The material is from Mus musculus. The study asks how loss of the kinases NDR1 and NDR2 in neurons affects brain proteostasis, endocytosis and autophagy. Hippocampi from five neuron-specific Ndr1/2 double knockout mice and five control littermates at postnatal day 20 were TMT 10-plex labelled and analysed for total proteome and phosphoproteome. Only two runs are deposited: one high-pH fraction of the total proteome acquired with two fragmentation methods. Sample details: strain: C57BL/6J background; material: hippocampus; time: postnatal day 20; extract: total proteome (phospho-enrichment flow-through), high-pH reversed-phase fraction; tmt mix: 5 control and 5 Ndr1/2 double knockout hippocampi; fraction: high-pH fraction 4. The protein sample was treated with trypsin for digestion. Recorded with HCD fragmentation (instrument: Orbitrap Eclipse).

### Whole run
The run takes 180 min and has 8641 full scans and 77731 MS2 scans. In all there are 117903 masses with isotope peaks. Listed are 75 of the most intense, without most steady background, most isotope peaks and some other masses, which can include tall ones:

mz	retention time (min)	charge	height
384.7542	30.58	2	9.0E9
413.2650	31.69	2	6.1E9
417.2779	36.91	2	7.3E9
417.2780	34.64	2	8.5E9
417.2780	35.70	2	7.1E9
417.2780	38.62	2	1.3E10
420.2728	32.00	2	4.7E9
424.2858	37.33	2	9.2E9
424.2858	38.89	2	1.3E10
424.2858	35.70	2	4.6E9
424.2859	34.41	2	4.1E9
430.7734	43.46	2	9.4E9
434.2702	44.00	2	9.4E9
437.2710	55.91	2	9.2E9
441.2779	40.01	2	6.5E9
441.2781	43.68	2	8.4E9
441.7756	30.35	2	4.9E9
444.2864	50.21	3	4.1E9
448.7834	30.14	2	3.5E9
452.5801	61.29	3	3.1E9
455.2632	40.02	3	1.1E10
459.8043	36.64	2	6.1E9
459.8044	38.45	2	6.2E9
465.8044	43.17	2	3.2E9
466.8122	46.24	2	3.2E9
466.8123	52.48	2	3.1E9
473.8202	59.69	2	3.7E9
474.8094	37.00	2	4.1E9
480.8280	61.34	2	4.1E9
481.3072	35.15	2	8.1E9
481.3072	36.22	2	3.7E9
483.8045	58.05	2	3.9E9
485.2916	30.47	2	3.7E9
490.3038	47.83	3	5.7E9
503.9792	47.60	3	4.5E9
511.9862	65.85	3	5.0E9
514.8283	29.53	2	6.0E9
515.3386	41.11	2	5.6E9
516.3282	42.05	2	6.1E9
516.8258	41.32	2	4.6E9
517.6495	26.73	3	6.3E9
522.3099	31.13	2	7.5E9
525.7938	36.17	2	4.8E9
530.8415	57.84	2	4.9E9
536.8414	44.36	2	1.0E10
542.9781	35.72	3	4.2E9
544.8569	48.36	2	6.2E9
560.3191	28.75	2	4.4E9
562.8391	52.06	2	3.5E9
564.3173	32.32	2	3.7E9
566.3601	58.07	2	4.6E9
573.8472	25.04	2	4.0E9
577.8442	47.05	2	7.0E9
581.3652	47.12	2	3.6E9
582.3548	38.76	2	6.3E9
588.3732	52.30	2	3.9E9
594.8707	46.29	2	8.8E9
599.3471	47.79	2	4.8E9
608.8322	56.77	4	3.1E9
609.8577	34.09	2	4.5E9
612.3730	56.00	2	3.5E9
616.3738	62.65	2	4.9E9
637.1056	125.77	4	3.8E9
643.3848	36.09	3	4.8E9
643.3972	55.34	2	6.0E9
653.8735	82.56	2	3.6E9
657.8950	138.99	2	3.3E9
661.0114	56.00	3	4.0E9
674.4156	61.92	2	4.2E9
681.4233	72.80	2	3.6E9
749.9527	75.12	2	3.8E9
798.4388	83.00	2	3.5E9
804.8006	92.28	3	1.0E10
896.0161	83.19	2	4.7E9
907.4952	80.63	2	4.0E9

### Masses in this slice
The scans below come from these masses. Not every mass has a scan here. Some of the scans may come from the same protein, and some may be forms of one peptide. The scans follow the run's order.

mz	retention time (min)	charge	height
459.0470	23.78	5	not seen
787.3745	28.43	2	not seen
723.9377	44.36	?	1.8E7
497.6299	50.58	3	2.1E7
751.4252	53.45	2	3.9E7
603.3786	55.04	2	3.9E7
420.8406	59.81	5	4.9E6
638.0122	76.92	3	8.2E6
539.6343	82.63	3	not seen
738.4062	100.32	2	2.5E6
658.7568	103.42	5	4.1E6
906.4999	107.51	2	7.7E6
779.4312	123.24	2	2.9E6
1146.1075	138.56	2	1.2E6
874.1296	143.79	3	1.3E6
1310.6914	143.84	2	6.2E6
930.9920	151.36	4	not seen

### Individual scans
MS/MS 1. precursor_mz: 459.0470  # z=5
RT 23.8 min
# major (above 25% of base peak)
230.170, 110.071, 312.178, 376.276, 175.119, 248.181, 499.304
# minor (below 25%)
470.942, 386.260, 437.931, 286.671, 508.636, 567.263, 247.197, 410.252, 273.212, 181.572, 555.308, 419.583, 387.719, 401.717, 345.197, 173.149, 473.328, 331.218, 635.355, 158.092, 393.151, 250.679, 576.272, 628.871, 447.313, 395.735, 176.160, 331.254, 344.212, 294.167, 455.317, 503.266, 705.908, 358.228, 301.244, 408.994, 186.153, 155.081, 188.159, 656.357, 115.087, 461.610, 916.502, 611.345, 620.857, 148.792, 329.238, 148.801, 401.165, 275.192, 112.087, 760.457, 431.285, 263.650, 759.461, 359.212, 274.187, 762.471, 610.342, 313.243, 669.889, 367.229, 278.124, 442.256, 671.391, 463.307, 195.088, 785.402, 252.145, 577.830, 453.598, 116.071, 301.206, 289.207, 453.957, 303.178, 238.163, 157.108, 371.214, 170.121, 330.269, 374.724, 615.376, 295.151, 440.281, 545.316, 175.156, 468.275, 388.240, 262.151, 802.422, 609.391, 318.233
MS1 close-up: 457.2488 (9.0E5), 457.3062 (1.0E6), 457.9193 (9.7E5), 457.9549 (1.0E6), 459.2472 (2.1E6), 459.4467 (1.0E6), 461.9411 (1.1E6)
Best candidate: (+229.16)-ARDTEPK(+229.16)PGLHGM(+15.99)DHR (very high, 99%)
From: IQ motif and SEC7 domain-containing protein 1 (Iqsec1, Q8R0S2)
Interpreted peaks:
| m/z | ion |
|---|---|
| 175.119 | y1 |
| 312.178 | y2 |
| 301.206 | b1 |
| 286.671 | b3²⁺ |
| 802.422 | b5 |
| 401.717 | b5²⁺ |
| 628.871 | b7²⁺ |
| 419.583 | b7³⁺ |
| 705.908 | b9²⁺ |
| 470.942 | b9³⁺ |
| 508.636 | b10³⁺ |
| 157.108 | y1-H2O |
| 158.092 | y1-NH3 |
| 294.167 | y2-H2O |
| 295.151 | y2-NH3 |
| 567.263 | y5-CH4SO |
| 440.281 | b2-NH3 |
| 555.308 | b3-NH3 |
| 656.357 | b4-NH3 |
| 785.402 | b5-NH3 |
| 273.212 | a1 |
| 609.391 | PK(+229.16)PG internal |
| 110.071 | Imm-H |
| 112.087 | Imm-R-NH3 |
| 230.170 | intact tag |

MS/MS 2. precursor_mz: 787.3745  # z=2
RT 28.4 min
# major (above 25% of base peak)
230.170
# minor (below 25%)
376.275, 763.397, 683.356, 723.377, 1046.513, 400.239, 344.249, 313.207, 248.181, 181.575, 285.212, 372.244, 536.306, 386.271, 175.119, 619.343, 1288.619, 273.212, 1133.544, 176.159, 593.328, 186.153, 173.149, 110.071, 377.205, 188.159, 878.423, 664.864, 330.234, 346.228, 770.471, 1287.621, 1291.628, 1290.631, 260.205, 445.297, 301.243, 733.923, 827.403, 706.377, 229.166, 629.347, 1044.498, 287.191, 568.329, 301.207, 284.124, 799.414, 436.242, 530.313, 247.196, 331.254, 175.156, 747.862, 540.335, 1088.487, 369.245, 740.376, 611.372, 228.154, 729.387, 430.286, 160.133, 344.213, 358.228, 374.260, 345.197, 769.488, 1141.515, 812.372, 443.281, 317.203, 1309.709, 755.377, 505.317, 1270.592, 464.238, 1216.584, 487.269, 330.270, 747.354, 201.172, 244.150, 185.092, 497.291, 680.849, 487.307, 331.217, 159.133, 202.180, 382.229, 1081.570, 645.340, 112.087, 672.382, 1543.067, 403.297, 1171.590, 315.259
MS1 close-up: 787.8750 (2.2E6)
Best candidate: (+229.16)-M(+15.99)SPADGSM(+15.99)C(+57.02)K(+229.16) (high, 90%)
From: Spondin-1 (Spon1, Q8VCC9)
Interpreted peaks:
| m/z | ion |
|---|---|
| 376.275 | y1 |
| 536.306 | y2 |
| 827.403 | y5 |
| 377.205 | b1 |
| 464.238 | b2 |
| 747.354 | b5 |
| 619.343 | y3-CH4SO |
| 706.377 | y4-CH4SO |
| 763.397 | y5-CH4SO |
| 878.423 | y6-CH4SO |
| 1046.513 | y8-CH4SO |
| 1133.544 | y9-CH4SO |
| 400.239 | b2-CH4SO |
| 497.291 | b3-CH4SO |
| 568.329 | b4-CH4SO |
| 683.356 | b5-CH4SO |
| 740.376 | b6-CH4SO |
| 436.242 | a2 |
| 755.377 | p-CH4SO²⁺ |
| 230.170 | intact tag |

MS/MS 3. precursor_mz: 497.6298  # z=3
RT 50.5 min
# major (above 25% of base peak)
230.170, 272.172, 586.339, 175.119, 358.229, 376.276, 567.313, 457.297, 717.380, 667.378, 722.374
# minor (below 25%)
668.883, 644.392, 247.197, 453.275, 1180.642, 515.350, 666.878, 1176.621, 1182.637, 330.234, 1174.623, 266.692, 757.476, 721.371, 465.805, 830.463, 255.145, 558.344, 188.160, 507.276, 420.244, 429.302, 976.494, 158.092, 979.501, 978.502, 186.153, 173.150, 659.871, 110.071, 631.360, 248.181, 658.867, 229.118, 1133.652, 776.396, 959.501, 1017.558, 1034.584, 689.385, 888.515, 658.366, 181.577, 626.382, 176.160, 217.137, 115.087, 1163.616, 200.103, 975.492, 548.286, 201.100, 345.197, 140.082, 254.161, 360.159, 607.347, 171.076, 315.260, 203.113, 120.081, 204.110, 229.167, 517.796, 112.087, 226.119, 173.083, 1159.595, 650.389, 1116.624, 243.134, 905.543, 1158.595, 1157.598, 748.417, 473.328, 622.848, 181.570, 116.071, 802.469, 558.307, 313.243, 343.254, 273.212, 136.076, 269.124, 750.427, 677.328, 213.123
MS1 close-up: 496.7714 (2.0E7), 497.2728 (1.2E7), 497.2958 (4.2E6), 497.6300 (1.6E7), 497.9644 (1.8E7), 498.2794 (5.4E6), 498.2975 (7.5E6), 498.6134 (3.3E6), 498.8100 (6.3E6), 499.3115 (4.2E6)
Best candidate: (+229.16)-QVEMLERK(+229.16) (very high, 99%)
From: IQ motif and SEC7 domain-containing protein 1 (Iqsec1, Q8R0S2)
Interpreted peaks:
| m/z | ion |
|---|---|
| 376.276 | y1 |
| 266.692 | y2²⁺ |
| 905.543 | y5 |
| 453.275 | y5²⁺ |
| 1034.584 | y6 |
| 517.796 | y6²⁺ |
| 1133.652 | y7 |
| 358.229 | b1 |
| 457.297 | b2 |
| 586.339 | b3 |
| 717.380 | b4 |
| 830.463 | b5 |
| 959.501 | b6 |
| 558.307 | b7²⁺ |
| 515.350 | y2-NH3 |
| 644.392 | y3-NH3 |
| 757.476 | y4-NH3 |
| 888.515 | y5-NH3 |
| 1017.558 | y6-NH3 |
| 1116.624 | y7-NH3 |
| 330.234 | a1 |
| 429.302 | a2 |
| 558.344 | a3 |
| 689.385 | a4 |
| 802.469 | a5 |
| 360.159 | VEM internal |
| 112.087 | Imm-R-NH3 |
| 230.170 | intact tag |

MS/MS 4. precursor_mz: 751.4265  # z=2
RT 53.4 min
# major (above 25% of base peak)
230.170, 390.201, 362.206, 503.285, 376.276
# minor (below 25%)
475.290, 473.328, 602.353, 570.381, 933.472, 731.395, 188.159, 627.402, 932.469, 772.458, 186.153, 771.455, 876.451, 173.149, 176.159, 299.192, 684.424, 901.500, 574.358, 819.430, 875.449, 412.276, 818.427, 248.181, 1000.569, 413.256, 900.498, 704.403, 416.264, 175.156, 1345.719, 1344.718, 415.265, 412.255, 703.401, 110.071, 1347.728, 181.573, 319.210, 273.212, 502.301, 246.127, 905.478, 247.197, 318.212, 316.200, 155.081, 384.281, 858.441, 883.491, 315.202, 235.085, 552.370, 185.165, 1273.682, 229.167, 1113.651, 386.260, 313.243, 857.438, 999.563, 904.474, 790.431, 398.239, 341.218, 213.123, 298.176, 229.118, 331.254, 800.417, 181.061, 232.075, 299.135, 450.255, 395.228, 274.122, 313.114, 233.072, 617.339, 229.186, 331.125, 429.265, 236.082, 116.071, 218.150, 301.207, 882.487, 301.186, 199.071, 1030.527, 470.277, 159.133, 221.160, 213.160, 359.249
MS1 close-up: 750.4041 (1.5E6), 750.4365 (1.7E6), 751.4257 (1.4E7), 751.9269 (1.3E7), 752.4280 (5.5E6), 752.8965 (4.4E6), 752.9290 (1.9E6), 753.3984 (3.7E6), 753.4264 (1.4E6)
Best candidate: (+229.16)-C(+57.02)IVESGGPPK(+229.16) (very high, 99%)
From: Neogenin (Neo1, P97798)
Interpreted peaks:
| m/z | ion |
|---|---|
| 376.276 | y1 |
| 473.328 | y2 |
| 570.381 | y3 |
| 627.402 | y4 |
| 684.424 | y5 |
| 771.455 | y6 |
| 900.498 | y7 |
| 999.563 | y8 |
| 390.201 | b1 |
| 503.285 | b2 |
| 602.353 | b3 |
| 731.395 | b4 |
| 818.427 | b5 |
| 875.449 | b6 |
| 932.469 | b7 |
| 359.249 | y1-NH3 |
| 552.370 | y3-H2O |
| 882.487 | y7-H2O |
| 800.417 | b5-H2O |
| 857.438 | b6-H2O |
| 362.206 | a1 |
| 475.290 | a2 |
| 574.358 | a3 |
| 703.401 | a4 |
| 790.431 | a5 |
| 904.474 | a7 |
| 155.081 | GP internal |
| 185.165 | IV-CO internal |
| 213.160 | IV internal |
| 229.118 | VE internal |
| 299.135 | SGGP internal |
| 331.125 | ESGG internal |
| 230.170 | intact tag |

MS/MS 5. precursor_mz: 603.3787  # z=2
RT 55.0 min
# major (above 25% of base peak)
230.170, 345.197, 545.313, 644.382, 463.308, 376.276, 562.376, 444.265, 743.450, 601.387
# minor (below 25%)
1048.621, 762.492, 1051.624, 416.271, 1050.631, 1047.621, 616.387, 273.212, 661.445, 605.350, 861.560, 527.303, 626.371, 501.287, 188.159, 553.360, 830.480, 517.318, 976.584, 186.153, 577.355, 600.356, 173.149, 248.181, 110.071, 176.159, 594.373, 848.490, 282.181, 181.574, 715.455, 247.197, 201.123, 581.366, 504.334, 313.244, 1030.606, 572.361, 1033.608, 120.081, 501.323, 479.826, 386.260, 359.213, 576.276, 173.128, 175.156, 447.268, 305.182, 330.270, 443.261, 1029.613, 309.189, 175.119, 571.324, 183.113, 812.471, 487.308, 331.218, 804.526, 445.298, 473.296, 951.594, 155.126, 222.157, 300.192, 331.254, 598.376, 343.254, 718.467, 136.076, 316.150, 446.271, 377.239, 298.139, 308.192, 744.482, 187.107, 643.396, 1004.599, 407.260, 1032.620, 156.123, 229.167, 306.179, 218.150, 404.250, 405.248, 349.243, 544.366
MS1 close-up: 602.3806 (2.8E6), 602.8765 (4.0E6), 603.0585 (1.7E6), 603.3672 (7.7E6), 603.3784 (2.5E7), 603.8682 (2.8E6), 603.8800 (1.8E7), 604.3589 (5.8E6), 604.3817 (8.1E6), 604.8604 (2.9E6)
Best candidate: (+229.16)-DVTVVSK(+229.16) (very high, 99%)
From: Neogenin (Neo1, P97798)
Interpreted peaks:
| m/z | ion |
|---|---|
| 376.276 | y1 |
| 463.308 | y2 |
| 562.376 | y3 |
| 661.445 | y4 |
| 762.492 | y5 |
| 861.560 | y6 |
| 345.197 | b1 |
| 444.265 | b2 |
| 545.313 | b3 |
| 644.382 | b4 |
| 743.450 | b5 |
| 830.480 | b6 |
| 445.298 | y2-H2O |
| 544.366 | y3-H2O |
| 744.482 | y5-H2O |
| 527.303 | b3-H2O |
| 626.371 | b4-H2O |
| 812.471 | b6-H2O |
| 416.271 | a2 |
| 517.318 | a3 |
| 616.387 | a4 |
| 715.455 | a5 |
| 594.373 | p-H2O²⁺ |
| 173.128 | VT-CO internal |
| 183.113 | VT-H2O internal |
| 187.107 | VS internal |
| 201.123 | VT internal |
| 282.181 | VTV-H2O internal |
| 300.192 | VTV internal |
| 230.170 | intact tag |

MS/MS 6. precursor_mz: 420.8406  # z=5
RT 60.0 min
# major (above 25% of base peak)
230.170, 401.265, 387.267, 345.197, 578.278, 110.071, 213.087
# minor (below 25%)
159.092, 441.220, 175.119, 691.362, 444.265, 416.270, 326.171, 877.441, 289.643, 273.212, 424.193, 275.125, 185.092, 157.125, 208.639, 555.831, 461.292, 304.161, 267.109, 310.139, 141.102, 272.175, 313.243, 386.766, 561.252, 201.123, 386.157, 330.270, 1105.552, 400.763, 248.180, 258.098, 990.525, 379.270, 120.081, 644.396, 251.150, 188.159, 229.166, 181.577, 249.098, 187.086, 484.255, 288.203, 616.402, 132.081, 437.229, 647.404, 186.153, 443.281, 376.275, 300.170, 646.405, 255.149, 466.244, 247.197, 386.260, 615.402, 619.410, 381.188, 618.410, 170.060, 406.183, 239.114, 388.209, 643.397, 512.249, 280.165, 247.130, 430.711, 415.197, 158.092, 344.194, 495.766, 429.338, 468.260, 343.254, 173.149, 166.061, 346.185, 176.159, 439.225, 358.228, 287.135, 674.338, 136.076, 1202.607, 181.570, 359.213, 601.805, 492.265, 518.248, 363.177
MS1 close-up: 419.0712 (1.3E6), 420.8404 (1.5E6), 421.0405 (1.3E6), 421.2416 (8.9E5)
Best candidate: (+229.16)-DVK(+229.16)PPDLWIHHER (very high, 99%)
From: Neogenin (Neo1, P97798)
Interpreted peaks:
| m/z | ion |
|---|---|
| 175.119 | y1 |
| 304.161 | y2 |
| 441.220 | y3 |
| 578.278 | y4 |
| 289.643 | y4²⁺ |
| 691.362 | y5 |
| 346.185 | y5²⁺ |
| 877.441 | y6 |
| 439.225 | y6²⁺ |
| 990.525 | y7 |
| 495.766 | y7²⁺ |
| 1105.552 | y8 |
| 1202.607 | y9 |
| 601.805 | y9²⁺ |
| 345.197 | b1 |
| 444.265 | b2 |
| 401.265 | b3²⁺ |
| 555.831 | b6²⁺ |
| 158.092 | y1-NH3 |
| 287.135 | y2-NH3 |
| 424.193 | y3-NH3 |
| 561.252 | y4-NH3 |
| 674.338 | y5-NH3 |
| 430.711 | y6-NH3²⁺ |
| 416.270 | a2 |
| 185.092 | PD-CO internal |
| 213.087 | PD internal |
| 239.114 | HE-CO internal |
| 247.130 | HH-CO internal |
| 249.098 | HE-H2O internal |
| 251.150 | IH internal |
| 267.109 | HE internal |
| 272.175 | LW-CO internal |
| 275.125 | HH internal |
| 300.170 | LW internal |
| 310.139 | PPD internal |
| 326.171 | PDL internal |
| 388.209 | IHH internal |
| 415.197 | DLW internal |
| 437.229 | WIH internal |
| 512.249 | PDLW internal |
| 110.071 | Imm-H |
| 159.092 | Imm-W |
| 230.170 | intact tag |

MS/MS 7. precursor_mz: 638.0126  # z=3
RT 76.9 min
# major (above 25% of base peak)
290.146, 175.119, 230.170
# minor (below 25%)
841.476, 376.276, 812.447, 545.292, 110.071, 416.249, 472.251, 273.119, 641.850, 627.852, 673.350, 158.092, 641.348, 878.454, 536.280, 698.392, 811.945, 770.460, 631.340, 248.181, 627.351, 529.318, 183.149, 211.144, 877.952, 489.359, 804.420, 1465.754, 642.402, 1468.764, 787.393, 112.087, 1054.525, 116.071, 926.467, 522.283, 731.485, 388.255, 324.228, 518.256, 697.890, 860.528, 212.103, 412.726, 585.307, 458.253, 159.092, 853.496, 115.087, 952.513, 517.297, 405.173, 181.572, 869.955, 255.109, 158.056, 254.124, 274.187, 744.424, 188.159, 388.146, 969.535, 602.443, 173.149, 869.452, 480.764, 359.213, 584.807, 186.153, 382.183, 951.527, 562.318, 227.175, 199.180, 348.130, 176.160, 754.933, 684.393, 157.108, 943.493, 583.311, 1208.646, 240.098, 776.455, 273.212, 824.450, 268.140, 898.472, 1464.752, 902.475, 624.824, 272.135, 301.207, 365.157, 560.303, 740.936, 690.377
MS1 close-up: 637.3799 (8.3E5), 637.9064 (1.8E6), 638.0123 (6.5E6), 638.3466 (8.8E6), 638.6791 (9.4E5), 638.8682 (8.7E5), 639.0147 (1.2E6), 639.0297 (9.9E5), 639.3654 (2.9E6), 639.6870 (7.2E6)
Best candidate: (+229.16)-WEQNRQPLLLDDR (very high, 99%)
From: Neogenin (Neo1, P97798)
Interpreted peaks:
| m/z | ion |
|---|---|
| 175.119 | y1 |
| 290.146 | y2 |
| 405.173 | y3 |
| 518.256 | y4 |
| 631.340 | y5 |
| 744.424 | y6 |
| 841.476 | y7 |
| 969.535 | y8 |
| 416.249 | b1 |
| 545.292 | b2 |
| 673.350 | b3 |
| 787.393 | b4 |
| 943.493 | b5 |
| 472.251 | b5²⁺ |
| 536.280 | b6²⁺ |
| 584.807 | b7²⁺ |
| 641.348 | b8²⁺ |
| 697.890 | b9²⁺ |
| 811.945 | b11²⁺ |
| 869.452 | b12²⁺ |
| 157.108 | y1-H2O |
| 158.092 | y1-NH3 |
| 272.135 | y2-H2O |
| 273.119 | y2-NH3 |
| 388.146 | y3-NH3 |
| 824.450 | y7-NH3 |
| 412.726 | y7-NH3²⁺ |
| 951.527 | y8-H2O |
| 952.513 | y8-NH3 |
| 926.467 | b5-NH3 |
| 1054.525 | b6-NH3 |
| 388.255 | a1 |
| 517.297 | a2 |
| 183.149 | PL-CO internal |
| 199.180 | LL-CO internal |
| 211.144 | PL internal |
| 227.175 | LL internal |
| 324.228 | PLL internal |
| 112.087 | Imm-R-NH3 |
| 159.092 | Imm-W |
| 230.170 | intact tag |
| 641.850 | b8²⁺+i |
| 869.955 | b12²⁺+i |
Probable co-eluting peptide: (+229.16)-EIGLQM(+15.99)HEELLK(+229.16), 3+, precursor 638.70. Ions: y1 376.276, y2 489.359, b3 529.318, y3 602.443, b4 642.402, y4 731.485, b5 770.460, y5 860.528

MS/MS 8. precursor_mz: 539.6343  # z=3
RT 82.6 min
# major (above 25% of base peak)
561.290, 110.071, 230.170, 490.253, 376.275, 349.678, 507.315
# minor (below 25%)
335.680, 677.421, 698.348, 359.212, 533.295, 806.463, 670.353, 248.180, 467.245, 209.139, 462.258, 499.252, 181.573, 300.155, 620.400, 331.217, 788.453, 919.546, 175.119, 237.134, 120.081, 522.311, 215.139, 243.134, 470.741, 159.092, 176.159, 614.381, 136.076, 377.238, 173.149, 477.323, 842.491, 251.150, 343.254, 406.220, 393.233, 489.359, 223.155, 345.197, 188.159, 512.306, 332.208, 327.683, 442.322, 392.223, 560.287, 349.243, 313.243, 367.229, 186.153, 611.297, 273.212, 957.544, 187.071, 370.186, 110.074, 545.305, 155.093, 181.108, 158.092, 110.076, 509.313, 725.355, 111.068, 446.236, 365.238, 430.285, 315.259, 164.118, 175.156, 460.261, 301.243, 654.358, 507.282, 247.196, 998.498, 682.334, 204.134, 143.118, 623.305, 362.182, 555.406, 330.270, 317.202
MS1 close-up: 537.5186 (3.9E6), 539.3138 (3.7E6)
Best candidate: (+229.16)-EMAHLEGLMK(+229.16) (very high, 99%)
From: Neogenin (Neo1, P97798)
Interpreted peaks:
| m/z | ion |
|---|---|
| 376.275 | y1 |
| 507.315 | y2 |
| 620.400 | y3 |
| 677.421 | y4 |
| 806.463 | y5 |
| 919.546 | y6 |
| 359.212 | b1 |
| 490.253 | b2 |
| 561.290 | b3 |
| 698.348 | b4 |
| 349.678 | b4²⁺ |
| 406.220 | b5²⁺ |
| 470.741 | b6²⁺ |
| 499.252 | b7²⁺ |
| 788.453 | y5-H2O |
| 331.217 | a1 |
| 462.258 | a2 |
| 533.295 | a3 |
| 670.353 | a4 |
| 187.071 | EG internal |
| 215.139 | LE-CO internal |
| 223.155 | HL-CO internal |
| 243.134 | LE internal |
| 251.150 | HL internal |
| 300.155 | LEG internal |
| 110.071 | Imm-H |
| 230.170 | intact tag |

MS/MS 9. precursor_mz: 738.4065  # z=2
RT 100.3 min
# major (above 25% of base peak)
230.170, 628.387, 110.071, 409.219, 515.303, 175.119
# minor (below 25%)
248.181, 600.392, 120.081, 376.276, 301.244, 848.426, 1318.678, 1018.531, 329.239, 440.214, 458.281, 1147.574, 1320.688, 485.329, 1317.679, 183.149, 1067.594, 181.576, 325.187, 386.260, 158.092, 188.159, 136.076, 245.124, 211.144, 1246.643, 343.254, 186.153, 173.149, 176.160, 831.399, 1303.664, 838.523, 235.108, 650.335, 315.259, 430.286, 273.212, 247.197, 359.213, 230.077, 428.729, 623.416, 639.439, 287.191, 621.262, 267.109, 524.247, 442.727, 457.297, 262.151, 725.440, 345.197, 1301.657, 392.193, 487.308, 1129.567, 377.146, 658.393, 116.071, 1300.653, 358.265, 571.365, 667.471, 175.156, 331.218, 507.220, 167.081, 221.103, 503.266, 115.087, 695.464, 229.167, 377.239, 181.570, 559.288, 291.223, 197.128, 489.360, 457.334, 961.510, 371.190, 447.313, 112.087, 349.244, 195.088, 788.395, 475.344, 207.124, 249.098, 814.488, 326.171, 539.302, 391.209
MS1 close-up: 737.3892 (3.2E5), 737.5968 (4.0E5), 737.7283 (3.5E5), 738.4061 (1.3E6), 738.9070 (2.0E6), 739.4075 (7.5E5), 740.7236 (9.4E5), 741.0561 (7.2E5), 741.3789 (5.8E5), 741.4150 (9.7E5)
Best candidate: no reliable match

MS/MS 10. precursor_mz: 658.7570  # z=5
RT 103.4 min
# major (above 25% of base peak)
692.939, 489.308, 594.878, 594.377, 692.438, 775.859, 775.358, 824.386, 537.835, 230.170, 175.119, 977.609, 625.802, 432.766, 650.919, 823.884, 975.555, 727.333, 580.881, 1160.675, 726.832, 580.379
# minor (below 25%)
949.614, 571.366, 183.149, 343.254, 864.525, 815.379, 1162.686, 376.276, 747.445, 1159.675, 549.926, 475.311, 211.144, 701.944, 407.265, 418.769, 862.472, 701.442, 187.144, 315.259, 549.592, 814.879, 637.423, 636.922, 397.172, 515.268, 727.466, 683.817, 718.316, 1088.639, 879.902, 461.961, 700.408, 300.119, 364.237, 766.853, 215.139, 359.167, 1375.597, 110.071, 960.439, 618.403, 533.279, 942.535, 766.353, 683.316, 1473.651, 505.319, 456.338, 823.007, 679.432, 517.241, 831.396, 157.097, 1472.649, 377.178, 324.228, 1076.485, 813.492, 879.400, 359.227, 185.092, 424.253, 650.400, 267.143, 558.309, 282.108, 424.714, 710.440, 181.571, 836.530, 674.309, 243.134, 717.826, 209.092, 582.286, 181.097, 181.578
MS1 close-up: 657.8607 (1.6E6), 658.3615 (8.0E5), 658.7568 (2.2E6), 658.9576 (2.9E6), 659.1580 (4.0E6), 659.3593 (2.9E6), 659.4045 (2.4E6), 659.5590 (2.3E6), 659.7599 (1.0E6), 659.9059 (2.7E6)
Best candidate: (+229.16)-LRVEHLPLLTIEPPSDSSVELSDRSDR (very high, 99%)
From: IQ motif and SEC7 domain-containing protein 1 (Iqsec1, Q8R0S2)
Interpreted peaks:
| m/z | ion |
|---|---|
| 175.119 | y1 |
| 377.178 | y3 |
| 533.279 | y4 |
| 267.143 | y4²⁺ |
| 424.714 | y7²⁺ |
| 582.286 | y10²⁺ |
| 625.802 | y11²⁺ |
| 683.316 | y12²⁺ |
| 726.832 | y13²⁺ |
| 775.358 | y14²⁺ |
| 517.241 | y14³⁺ |
| 823.884 | y15²⁺ |
| 549.592 | y15³⁺ |
| 343.254 | b1 |
| 727.466 | b4 |
| 364.237 | b4²⁺ |
| 864.525 | b5 |
| 432.766 | b5²⁺ |
| 977.609 | b6 |
| 489.308 | b6²⁺ |
| 537.835 | b7²⁺ |
| 594.377 | b8²⁺ |
| 650.919 | b9²⁺ |
| 701.442 | b10²⁺ |
| 359.167 | y3-H2O |
| 515.268 | y4-H2O |
| 718.316 | y6-NH3 |
| 831.396 | y7-NH3 |
| 960.439 | y8-NH3 |
| 674.309 | y12-H2O²⁺ |
| 717.826 | y13-H2O²⁺ |
| 766.353 | y14-H2O²⁺ |
| 814.879 | y15-H2O²⁺ |
| 815.379 | y15-NH3²⁺ |
| 879.400 | y16-H2O²⁺ |
| 710.440 | b4-NH3 |
| 424.253 | b5-NH3²⁺ |
| 692.438 | b10-H2O²⁺ |
| 315.259 | a1 |
| 836.530 | a5 |
| 949.614 | a6 |
| 157.097 | PS-CO internal |
| 183.149 | LP-CO internal |
| 185.092 | PS internal |
| 187.144 | LT-CO internal |
| 211.144 | LP internal |
| 215.139 | LT internal |
| 243.134 | IE internal |
| 282.108 | PSD-H2O internal |
| 300.119 | PSD internal |
| 324.228 | LPL internal |
| 397.172 | PPSD internal |
| 110.071 | Imm-H |
| 230.170 | intact tag |
| 549.926 | y15³⁺+i |
| 594.878 | b8²⁺+i |
| 683.817 | y12²⁺+i |
| 692.939 | b10-H2O²⁺+i |
| 701.944 | b10²⁺+i |
| 727.333 | y13²⁺+i |
| 766.853 | y14-H2O²⁺+i |
| 775.859 | y14²⁺+i |
| 824.386 | y15²⁺+i |
| 879.902 | y16-H2O²⁺+i |
Probable co-eluting peptide: (+229.16)-ILDELEK(+229.16), 2+, precursor 659.40. Ions: y1 376.276, b2 456.338, y2 505.319, b3 571.366, y3 618.403, b4 700.408, y4 747.445, b5 813.492, y5 862.472, b6 942.535, y6 975.555

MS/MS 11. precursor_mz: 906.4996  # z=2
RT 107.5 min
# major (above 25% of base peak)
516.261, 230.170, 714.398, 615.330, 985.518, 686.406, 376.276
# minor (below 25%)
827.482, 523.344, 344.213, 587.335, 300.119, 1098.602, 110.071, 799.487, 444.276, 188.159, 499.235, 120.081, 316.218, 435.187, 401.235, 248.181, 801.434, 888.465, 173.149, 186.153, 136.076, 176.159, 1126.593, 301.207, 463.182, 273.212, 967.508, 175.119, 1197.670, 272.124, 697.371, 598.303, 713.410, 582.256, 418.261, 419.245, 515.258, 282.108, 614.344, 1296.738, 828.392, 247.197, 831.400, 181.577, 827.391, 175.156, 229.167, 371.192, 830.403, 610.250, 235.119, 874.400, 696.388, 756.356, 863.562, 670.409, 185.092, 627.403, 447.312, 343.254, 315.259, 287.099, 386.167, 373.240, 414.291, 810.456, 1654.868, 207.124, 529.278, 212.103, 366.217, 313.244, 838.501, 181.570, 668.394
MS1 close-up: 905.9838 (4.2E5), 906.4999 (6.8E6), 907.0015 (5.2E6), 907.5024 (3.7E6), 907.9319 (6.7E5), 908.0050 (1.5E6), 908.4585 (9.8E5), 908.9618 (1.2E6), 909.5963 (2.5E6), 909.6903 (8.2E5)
Best candidate: (+229.16)-NGDVVIPSDYFK(+229.16) (very high, 99%)
From: Neogenin (Neo1, P97798)
Interpreted peaks:
| m/z | ion |
|---|---|
| 376.276 | y1 |
| 523.344 | y2 |
| 686.406 | y3 |
| 801.434 | y4 |
| 888.465 | y5 |
| 985.518 | y6 |
| 1098.602 | y7 |
| 1197.670 | y8 |
| 1296.738 | y9 |
| 344.213 | b1 |
| 401.235 | b2 |
| 516.261 | b3 |
| 615.330 | b4 |
| 714.398 | b5 |
| 827.482 | b6 |
| 1126.593 | b9 |
| 668.394 | y3-H2O |
| 967.508 | y6-H2O |
| 499.235 | b3-NH3 |
| 598.303 | b4-NH3 |
| 696.388 | b5-H2O |
| 697.371 | b5-NH3 |
| 810.456 | b6-NH3 |
| 316.218 | a1 |
| 373.240 | a2 |
| 587.335 | a4 |
| 799.487 | a6 |
| 185.092 | PS internal |
| 272.124 | GDV internal |
| 282.108 | PSD-H2O internal |
| 300.119 | PSD internal |
| 371.192 | GDVV internal |
| 463.182 | PSDY internal |
| 610.250 | PSDYF internal |
| 120.081 | Imm-F |
| 136.076 | Imm-Y |
| 230.170 | intact tag |

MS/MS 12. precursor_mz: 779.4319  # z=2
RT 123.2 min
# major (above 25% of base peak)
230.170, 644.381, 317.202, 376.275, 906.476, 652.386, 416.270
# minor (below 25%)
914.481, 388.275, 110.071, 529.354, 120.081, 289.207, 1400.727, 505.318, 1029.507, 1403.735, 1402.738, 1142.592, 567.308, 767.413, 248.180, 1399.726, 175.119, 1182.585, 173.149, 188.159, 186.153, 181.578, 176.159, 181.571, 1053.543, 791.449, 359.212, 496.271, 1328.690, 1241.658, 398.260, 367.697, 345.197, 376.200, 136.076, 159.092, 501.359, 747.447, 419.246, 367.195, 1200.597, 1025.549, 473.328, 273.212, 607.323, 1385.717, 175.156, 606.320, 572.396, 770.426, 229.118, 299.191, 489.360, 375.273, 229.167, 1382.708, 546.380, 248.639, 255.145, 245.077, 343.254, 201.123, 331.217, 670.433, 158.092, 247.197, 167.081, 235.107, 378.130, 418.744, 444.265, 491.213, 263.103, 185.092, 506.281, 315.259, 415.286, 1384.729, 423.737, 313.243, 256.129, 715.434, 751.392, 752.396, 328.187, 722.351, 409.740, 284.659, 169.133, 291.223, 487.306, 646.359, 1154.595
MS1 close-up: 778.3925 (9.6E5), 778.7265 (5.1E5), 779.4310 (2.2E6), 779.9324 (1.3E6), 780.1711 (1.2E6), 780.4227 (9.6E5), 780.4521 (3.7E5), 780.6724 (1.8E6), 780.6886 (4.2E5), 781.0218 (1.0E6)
Best candidate: (+229.16)-SVLDFDFEK(+229.16) (very high, 99%)
From: Ubiquitin carboxyl-terminal hydrolase 39 (Usp39, Q3TIX9)
Interpreted peaks:
| m/z | ion |
|---|---|
| 376.275 | y1 |
| 505.318 | y2 |
| 652.386 | y3 |
| 767.413 | y4 |
| 914.481 | y5 |
| 1029.507 | y6 |
| 1142.592 | y7 |
| 1241.658 | y8 |
| 317.202 | b1 |
| 416.270 | b2 |
| 529.354 | b3 |
| 644.381 | b4 |
| 791.449 | b5 |
| 906.476 | b6 |
| 1053.543 | b7 |
| 1182.585 | b8 |
| 487.306 | y2-H2O |
| 398.260 | b2-H2O |
| 289.207 | a1 |
| 388.275 | a2 |
| 501.359 | a3 |
| 1025.549 | a7 |
| 1154.595 | a8 |
| 770.426 | p-H2O²⁺ |
| 201.123 | LD-CO internal |
| 229.118 | LD internal |
| 235.107 | DF-CO internal |
| 263.103 | DF internal |
| 328.187 | VLD internal |
| 378.130 | DFD internal |
| 491.213 | LDFD internal |
| 120.081 | Imm-F |
| 230.170 | intact tag |

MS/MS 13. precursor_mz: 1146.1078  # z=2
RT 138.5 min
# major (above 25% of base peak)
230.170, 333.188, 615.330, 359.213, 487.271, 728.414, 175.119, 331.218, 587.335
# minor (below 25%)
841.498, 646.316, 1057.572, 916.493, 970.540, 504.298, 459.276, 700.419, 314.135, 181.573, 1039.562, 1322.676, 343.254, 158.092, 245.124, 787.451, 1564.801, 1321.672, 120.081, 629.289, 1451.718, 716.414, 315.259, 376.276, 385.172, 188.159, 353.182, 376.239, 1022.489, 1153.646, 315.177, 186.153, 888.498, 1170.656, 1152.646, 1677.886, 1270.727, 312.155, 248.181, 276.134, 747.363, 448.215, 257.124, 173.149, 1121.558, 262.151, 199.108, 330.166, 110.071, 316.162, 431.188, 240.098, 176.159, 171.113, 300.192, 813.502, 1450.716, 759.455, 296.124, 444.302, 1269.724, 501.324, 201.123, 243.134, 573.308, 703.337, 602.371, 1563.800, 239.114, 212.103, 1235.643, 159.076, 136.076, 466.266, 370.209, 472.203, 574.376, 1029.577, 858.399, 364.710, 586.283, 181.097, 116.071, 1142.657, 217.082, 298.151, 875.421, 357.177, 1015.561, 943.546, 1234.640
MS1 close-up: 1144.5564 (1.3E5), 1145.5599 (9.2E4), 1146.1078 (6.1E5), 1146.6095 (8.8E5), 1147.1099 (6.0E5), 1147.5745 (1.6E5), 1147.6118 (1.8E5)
Best candidate: (+229.16)-EQQLLESLVFQTPTDASR (very high, 99%)
From: Serine/threonine-protein kinase B-raf (Braf, P28028)
Interpreted peaks:
| m/z | ion |
|---|---|
| 175.119 | y1 |
| 262.151 | y2 |
| 333.188 | y3 |
| 448.215 | y4 |
| 646.316 | y6 |
| 747.363 | y7 |
| 875.421 | y8 |
| 1022.489 | y9 |
| 1121.558 | y10 |
| 1234.640 | y11 |
| 1321.672 | y12 |
| 1450.716 | y13 |
| 1563.800 | y14 |
| 359.213 | b1 |
| 487.271 | b2 |
| 615.330 | b3 |
| 728.414 | b4 |
| 841.498 | b5 |
| 970.540 | b6 |
| 1057.572 | b7 |
| 1170.656 | b8 |
| 1269.724 | b9 |
| 158.092 | y1-NH3 |
| 245.124 | y2-NH3 |
| 315.177 | y3-H2O |
| 316.162 | y3-NH3 |
| 431.188 | y4-NH3 |
| 629.289 | y6-NH3 |
| 858.399 | y8-NH3 |
| 1039.562 | b7-H2O |
| 1152.646 | b8-H2O |
| 331.218 | a1 |
| 459.276 | a2 |
| 587.335 | a3 |
| 700.419 | a4 |
| 813.502 | a5 |
| 1029.577 | a7 |
| 1142.657 | a8 |
| 159.076 | AS internal |
| 171.113 | TP-CO internal |
| 181.097 | TP-H2O internal |
| 199.108 | TP internal |
| 201.123 | SL internal |
| 217.082 | ES internal |
| 243.134 | LE internal |
| 257.124 | QQ internal |
| 276.134 | FQ internal |
| 296.124 | PTD-H2O internal |
| 300.192 | SLV internal |
| 312.155 | LES-H2O internal |
| 314.135 | PTD internal |
| 330.166 | LES internal |
| 370.209 | QQL internal |
| 385.172 | PTDA internal |
| 472.203 | PTDAS internal |
| 120.081 | Imm-F |
| 230.170 | intact tag |
| 1153.646 | b8-H2O+i |
| 1235.643 | y11+i |
| 1270.727 | b9+i |
| 1322.676 | y12+i |

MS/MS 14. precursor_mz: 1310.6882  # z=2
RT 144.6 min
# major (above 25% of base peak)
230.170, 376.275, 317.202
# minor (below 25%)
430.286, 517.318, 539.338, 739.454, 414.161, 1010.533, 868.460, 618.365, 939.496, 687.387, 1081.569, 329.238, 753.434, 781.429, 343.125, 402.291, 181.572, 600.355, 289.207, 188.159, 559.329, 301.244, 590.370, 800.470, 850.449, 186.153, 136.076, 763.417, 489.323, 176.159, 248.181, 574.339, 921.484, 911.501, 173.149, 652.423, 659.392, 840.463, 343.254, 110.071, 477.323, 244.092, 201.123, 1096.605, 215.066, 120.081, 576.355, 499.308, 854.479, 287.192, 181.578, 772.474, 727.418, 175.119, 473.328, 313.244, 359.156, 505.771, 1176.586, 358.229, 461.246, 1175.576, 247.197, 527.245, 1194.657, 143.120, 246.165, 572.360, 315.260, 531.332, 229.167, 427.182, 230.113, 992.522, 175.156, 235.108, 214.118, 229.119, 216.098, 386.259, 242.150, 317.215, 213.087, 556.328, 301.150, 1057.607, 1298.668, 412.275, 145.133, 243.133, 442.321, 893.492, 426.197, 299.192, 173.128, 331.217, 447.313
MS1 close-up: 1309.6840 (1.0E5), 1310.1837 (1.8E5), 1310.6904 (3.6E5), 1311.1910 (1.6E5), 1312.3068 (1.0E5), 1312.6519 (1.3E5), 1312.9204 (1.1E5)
Best candidate: (+229.16)-SLSTYSAAALQSDLEDSLYK(+229.16) (very high, 99%)
From: SRC kinase signaling inhibitor 1 (Srcin1, A0A571BDG0)
Interpreted peaks:
| m/z | ion |
|---|---|
| 376.275 | y1 |
| 539.338 | y2 |
| 652.423 | y3 |
| 739.454 | y4 |
| 854.479 | y5 |
| 1096.605 | y7 |
| 1298.668 | y9 |
| 317.202 | b1 |
| 430.286 | b2 |
| 517.318 | b3 |
| 618.365 | b4 |
| 781.429 | b5 |
| 868.460 | b6 |
| 939.496 | b7 |
| 1010.533 | b8 |
| 1081.569 | b9 |
| 1194.657 | b10 |
| 412.275 | b2-H2O |
| 499.308 | b3-H2O |
| 600.355 | b4-H2O |
| 763.417 | b5-H2O |
| 850.449 | b6-H2O |
| 921.484 | b7-H2O |
| 992.522 | b8-H2O |
| 289.207 | a1 |
| 402.291 | a2 |
| 489.323 | a3 |
| 590.370 | a4 |
| 753.434 | a5 |
| 840.463 | a6 |
| 911.501 | a7 |
| 173.128 | LS-CO internal |
| 201.123 | LS internal |
| 214.118 | AAA internal |
| 216.098 | QS internal |
| 229.119 | DL internal |
| 230.113 | SAA internal |
| 242.150 | LQ internal |
| 243.133 | LE internal |
| 301.150 | SAAA internal |
| 136.076 | Imm-Y |
| 230.170 | intact tag |

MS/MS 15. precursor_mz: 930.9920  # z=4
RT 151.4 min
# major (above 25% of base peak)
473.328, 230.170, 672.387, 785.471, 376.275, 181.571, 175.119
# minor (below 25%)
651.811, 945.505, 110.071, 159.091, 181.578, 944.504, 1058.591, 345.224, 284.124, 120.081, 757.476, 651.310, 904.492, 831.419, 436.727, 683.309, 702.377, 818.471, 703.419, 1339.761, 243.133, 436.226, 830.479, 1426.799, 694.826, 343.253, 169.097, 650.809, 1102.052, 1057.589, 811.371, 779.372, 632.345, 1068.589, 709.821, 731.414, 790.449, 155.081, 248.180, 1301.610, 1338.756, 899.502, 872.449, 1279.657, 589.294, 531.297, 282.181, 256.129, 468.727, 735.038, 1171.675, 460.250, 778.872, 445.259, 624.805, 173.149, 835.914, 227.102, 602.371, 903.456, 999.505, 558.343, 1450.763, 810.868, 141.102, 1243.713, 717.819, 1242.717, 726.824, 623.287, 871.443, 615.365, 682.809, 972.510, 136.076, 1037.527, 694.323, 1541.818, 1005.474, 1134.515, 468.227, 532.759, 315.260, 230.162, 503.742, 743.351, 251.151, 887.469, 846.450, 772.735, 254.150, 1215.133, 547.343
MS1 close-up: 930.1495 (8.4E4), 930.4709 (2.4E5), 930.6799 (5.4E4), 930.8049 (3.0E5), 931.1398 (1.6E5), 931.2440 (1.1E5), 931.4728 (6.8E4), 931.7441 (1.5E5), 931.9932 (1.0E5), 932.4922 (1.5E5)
Best candidate: (+229.16)-GGTLGGIPGEPAVDHRDVDELLEFINSTEPK(+229.16) (high, 90%)
From: Protein FAM193B (Fam193b, Q3U2K0)
Interpreted peaks:
| m/z | ion |
|---|---|
| 376.275 | y1 |
| 473.328 | y2 |
| 602.371 | y3 |
| 703.419 | y4 |
| 790.449 | y5 |
| 904.492 | y6 |
| 445.259 | b3 |
| 558.343 | b4 |
| 615.365 | b5 |
| 672.387 | b6 |
| 785.471 | b7 |
| 1068.589 | b10 |
| 1450.763 | b14 |
| 887.469 | y6-NH3 |
| 757.476 | a7 |
| 284.124 | PGE internal |
| 110.071 | Imm-H |
| 120.081 | Imm-F |
| 230.170 | intact tag |
Probable co-eluting peptide: (+229.16)-RDTM(+15.99)ADGAWDSPALLLELEDAVR, 3+, precursor 930.47. Ions: y1 175.119, y3 345.224, y4 460.250, y5 589.294, y6 702.377, y7 831.419, y8 944.504, y9 1057.589, y12 1338.756

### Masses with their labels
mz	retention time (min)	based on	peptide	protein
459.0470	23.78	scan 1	(+229.16)-ARDTEPK(+229.16)PGLHGM(+15.99)DHR	Iqsec1
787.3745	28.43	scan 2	(+229.16)-M(+15.99)SPADGSM(+15.99)C(+57.02)K(+229.16)	Spon1
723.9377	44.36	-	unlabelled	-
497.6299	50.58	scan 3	(+229.16)-QVEMLERK(+229.16)	Iqsec1
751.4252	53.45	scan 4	(+229.16)-C(+57.02)IVESGGPPK(+229.16)	Neo1
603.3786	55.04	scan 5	(+229.16)-DVTVVSK(+229.16)	Neo1
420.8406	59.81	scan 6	(+229.16)-DVK(+229.16)PPDLWIHHER	Neo1
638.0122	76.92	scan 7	(+229.16)-WEQNRQPLLLDDR	Neo1
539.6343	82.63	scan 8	(+229.16)-EMAHLEGLMK(+229.16)	Neo1
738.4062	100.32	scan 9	unlabelled	-
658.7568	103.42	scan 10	(+229.16)-LRVEHLPLLTIEPPSDSSVELSDRSDR	Iqsec1
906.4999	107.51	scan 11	(+229.16)-NGDVVIPSDYFK(+229.16)	Neo1
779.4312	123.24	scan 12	(+229.16)-SVLDFDFEK(+229.16)	Usp39
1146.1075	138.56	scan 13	(+229.16)-EQQLLESLVFQTPTDASR	Braf
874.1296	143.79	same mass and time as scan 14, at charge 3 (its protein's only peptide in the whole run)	(+229.16)-SLSTYSAAALQSDLEDSLYK(+229.16)	Srcin1 (rests on one peptide)
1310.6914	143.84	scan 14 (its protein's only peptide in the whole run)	(+229.16)-SLSTYSAAALQSDLEDSLYK(+229.16)	Srcin1 (rests on one peptide)
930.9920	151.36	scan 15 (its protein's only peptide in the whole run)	(+229.16)-GGTLGGIPGEPAVDHRDVDELLEFINSTEPK(+229.16)	Fam193b (rests on one peptide)

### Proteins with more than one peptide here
- Scans 1, 3 and 10: 3 peptides of IQ motif and SEC7 domain-containing protein 1 (Iqsec1, Q8R0S2). These scans cover residues 119-126, 274-289 and 370-396 of its 961 residues.
- Scans 4, 5, 6, 7, 8 and 11: 6 peptides of Neogenin (Neo1, P97798). These scans cover residues 196-208, 232-241, 388-399, 991-997, 1188-1200 and 1475-1484 of its 1492 residues.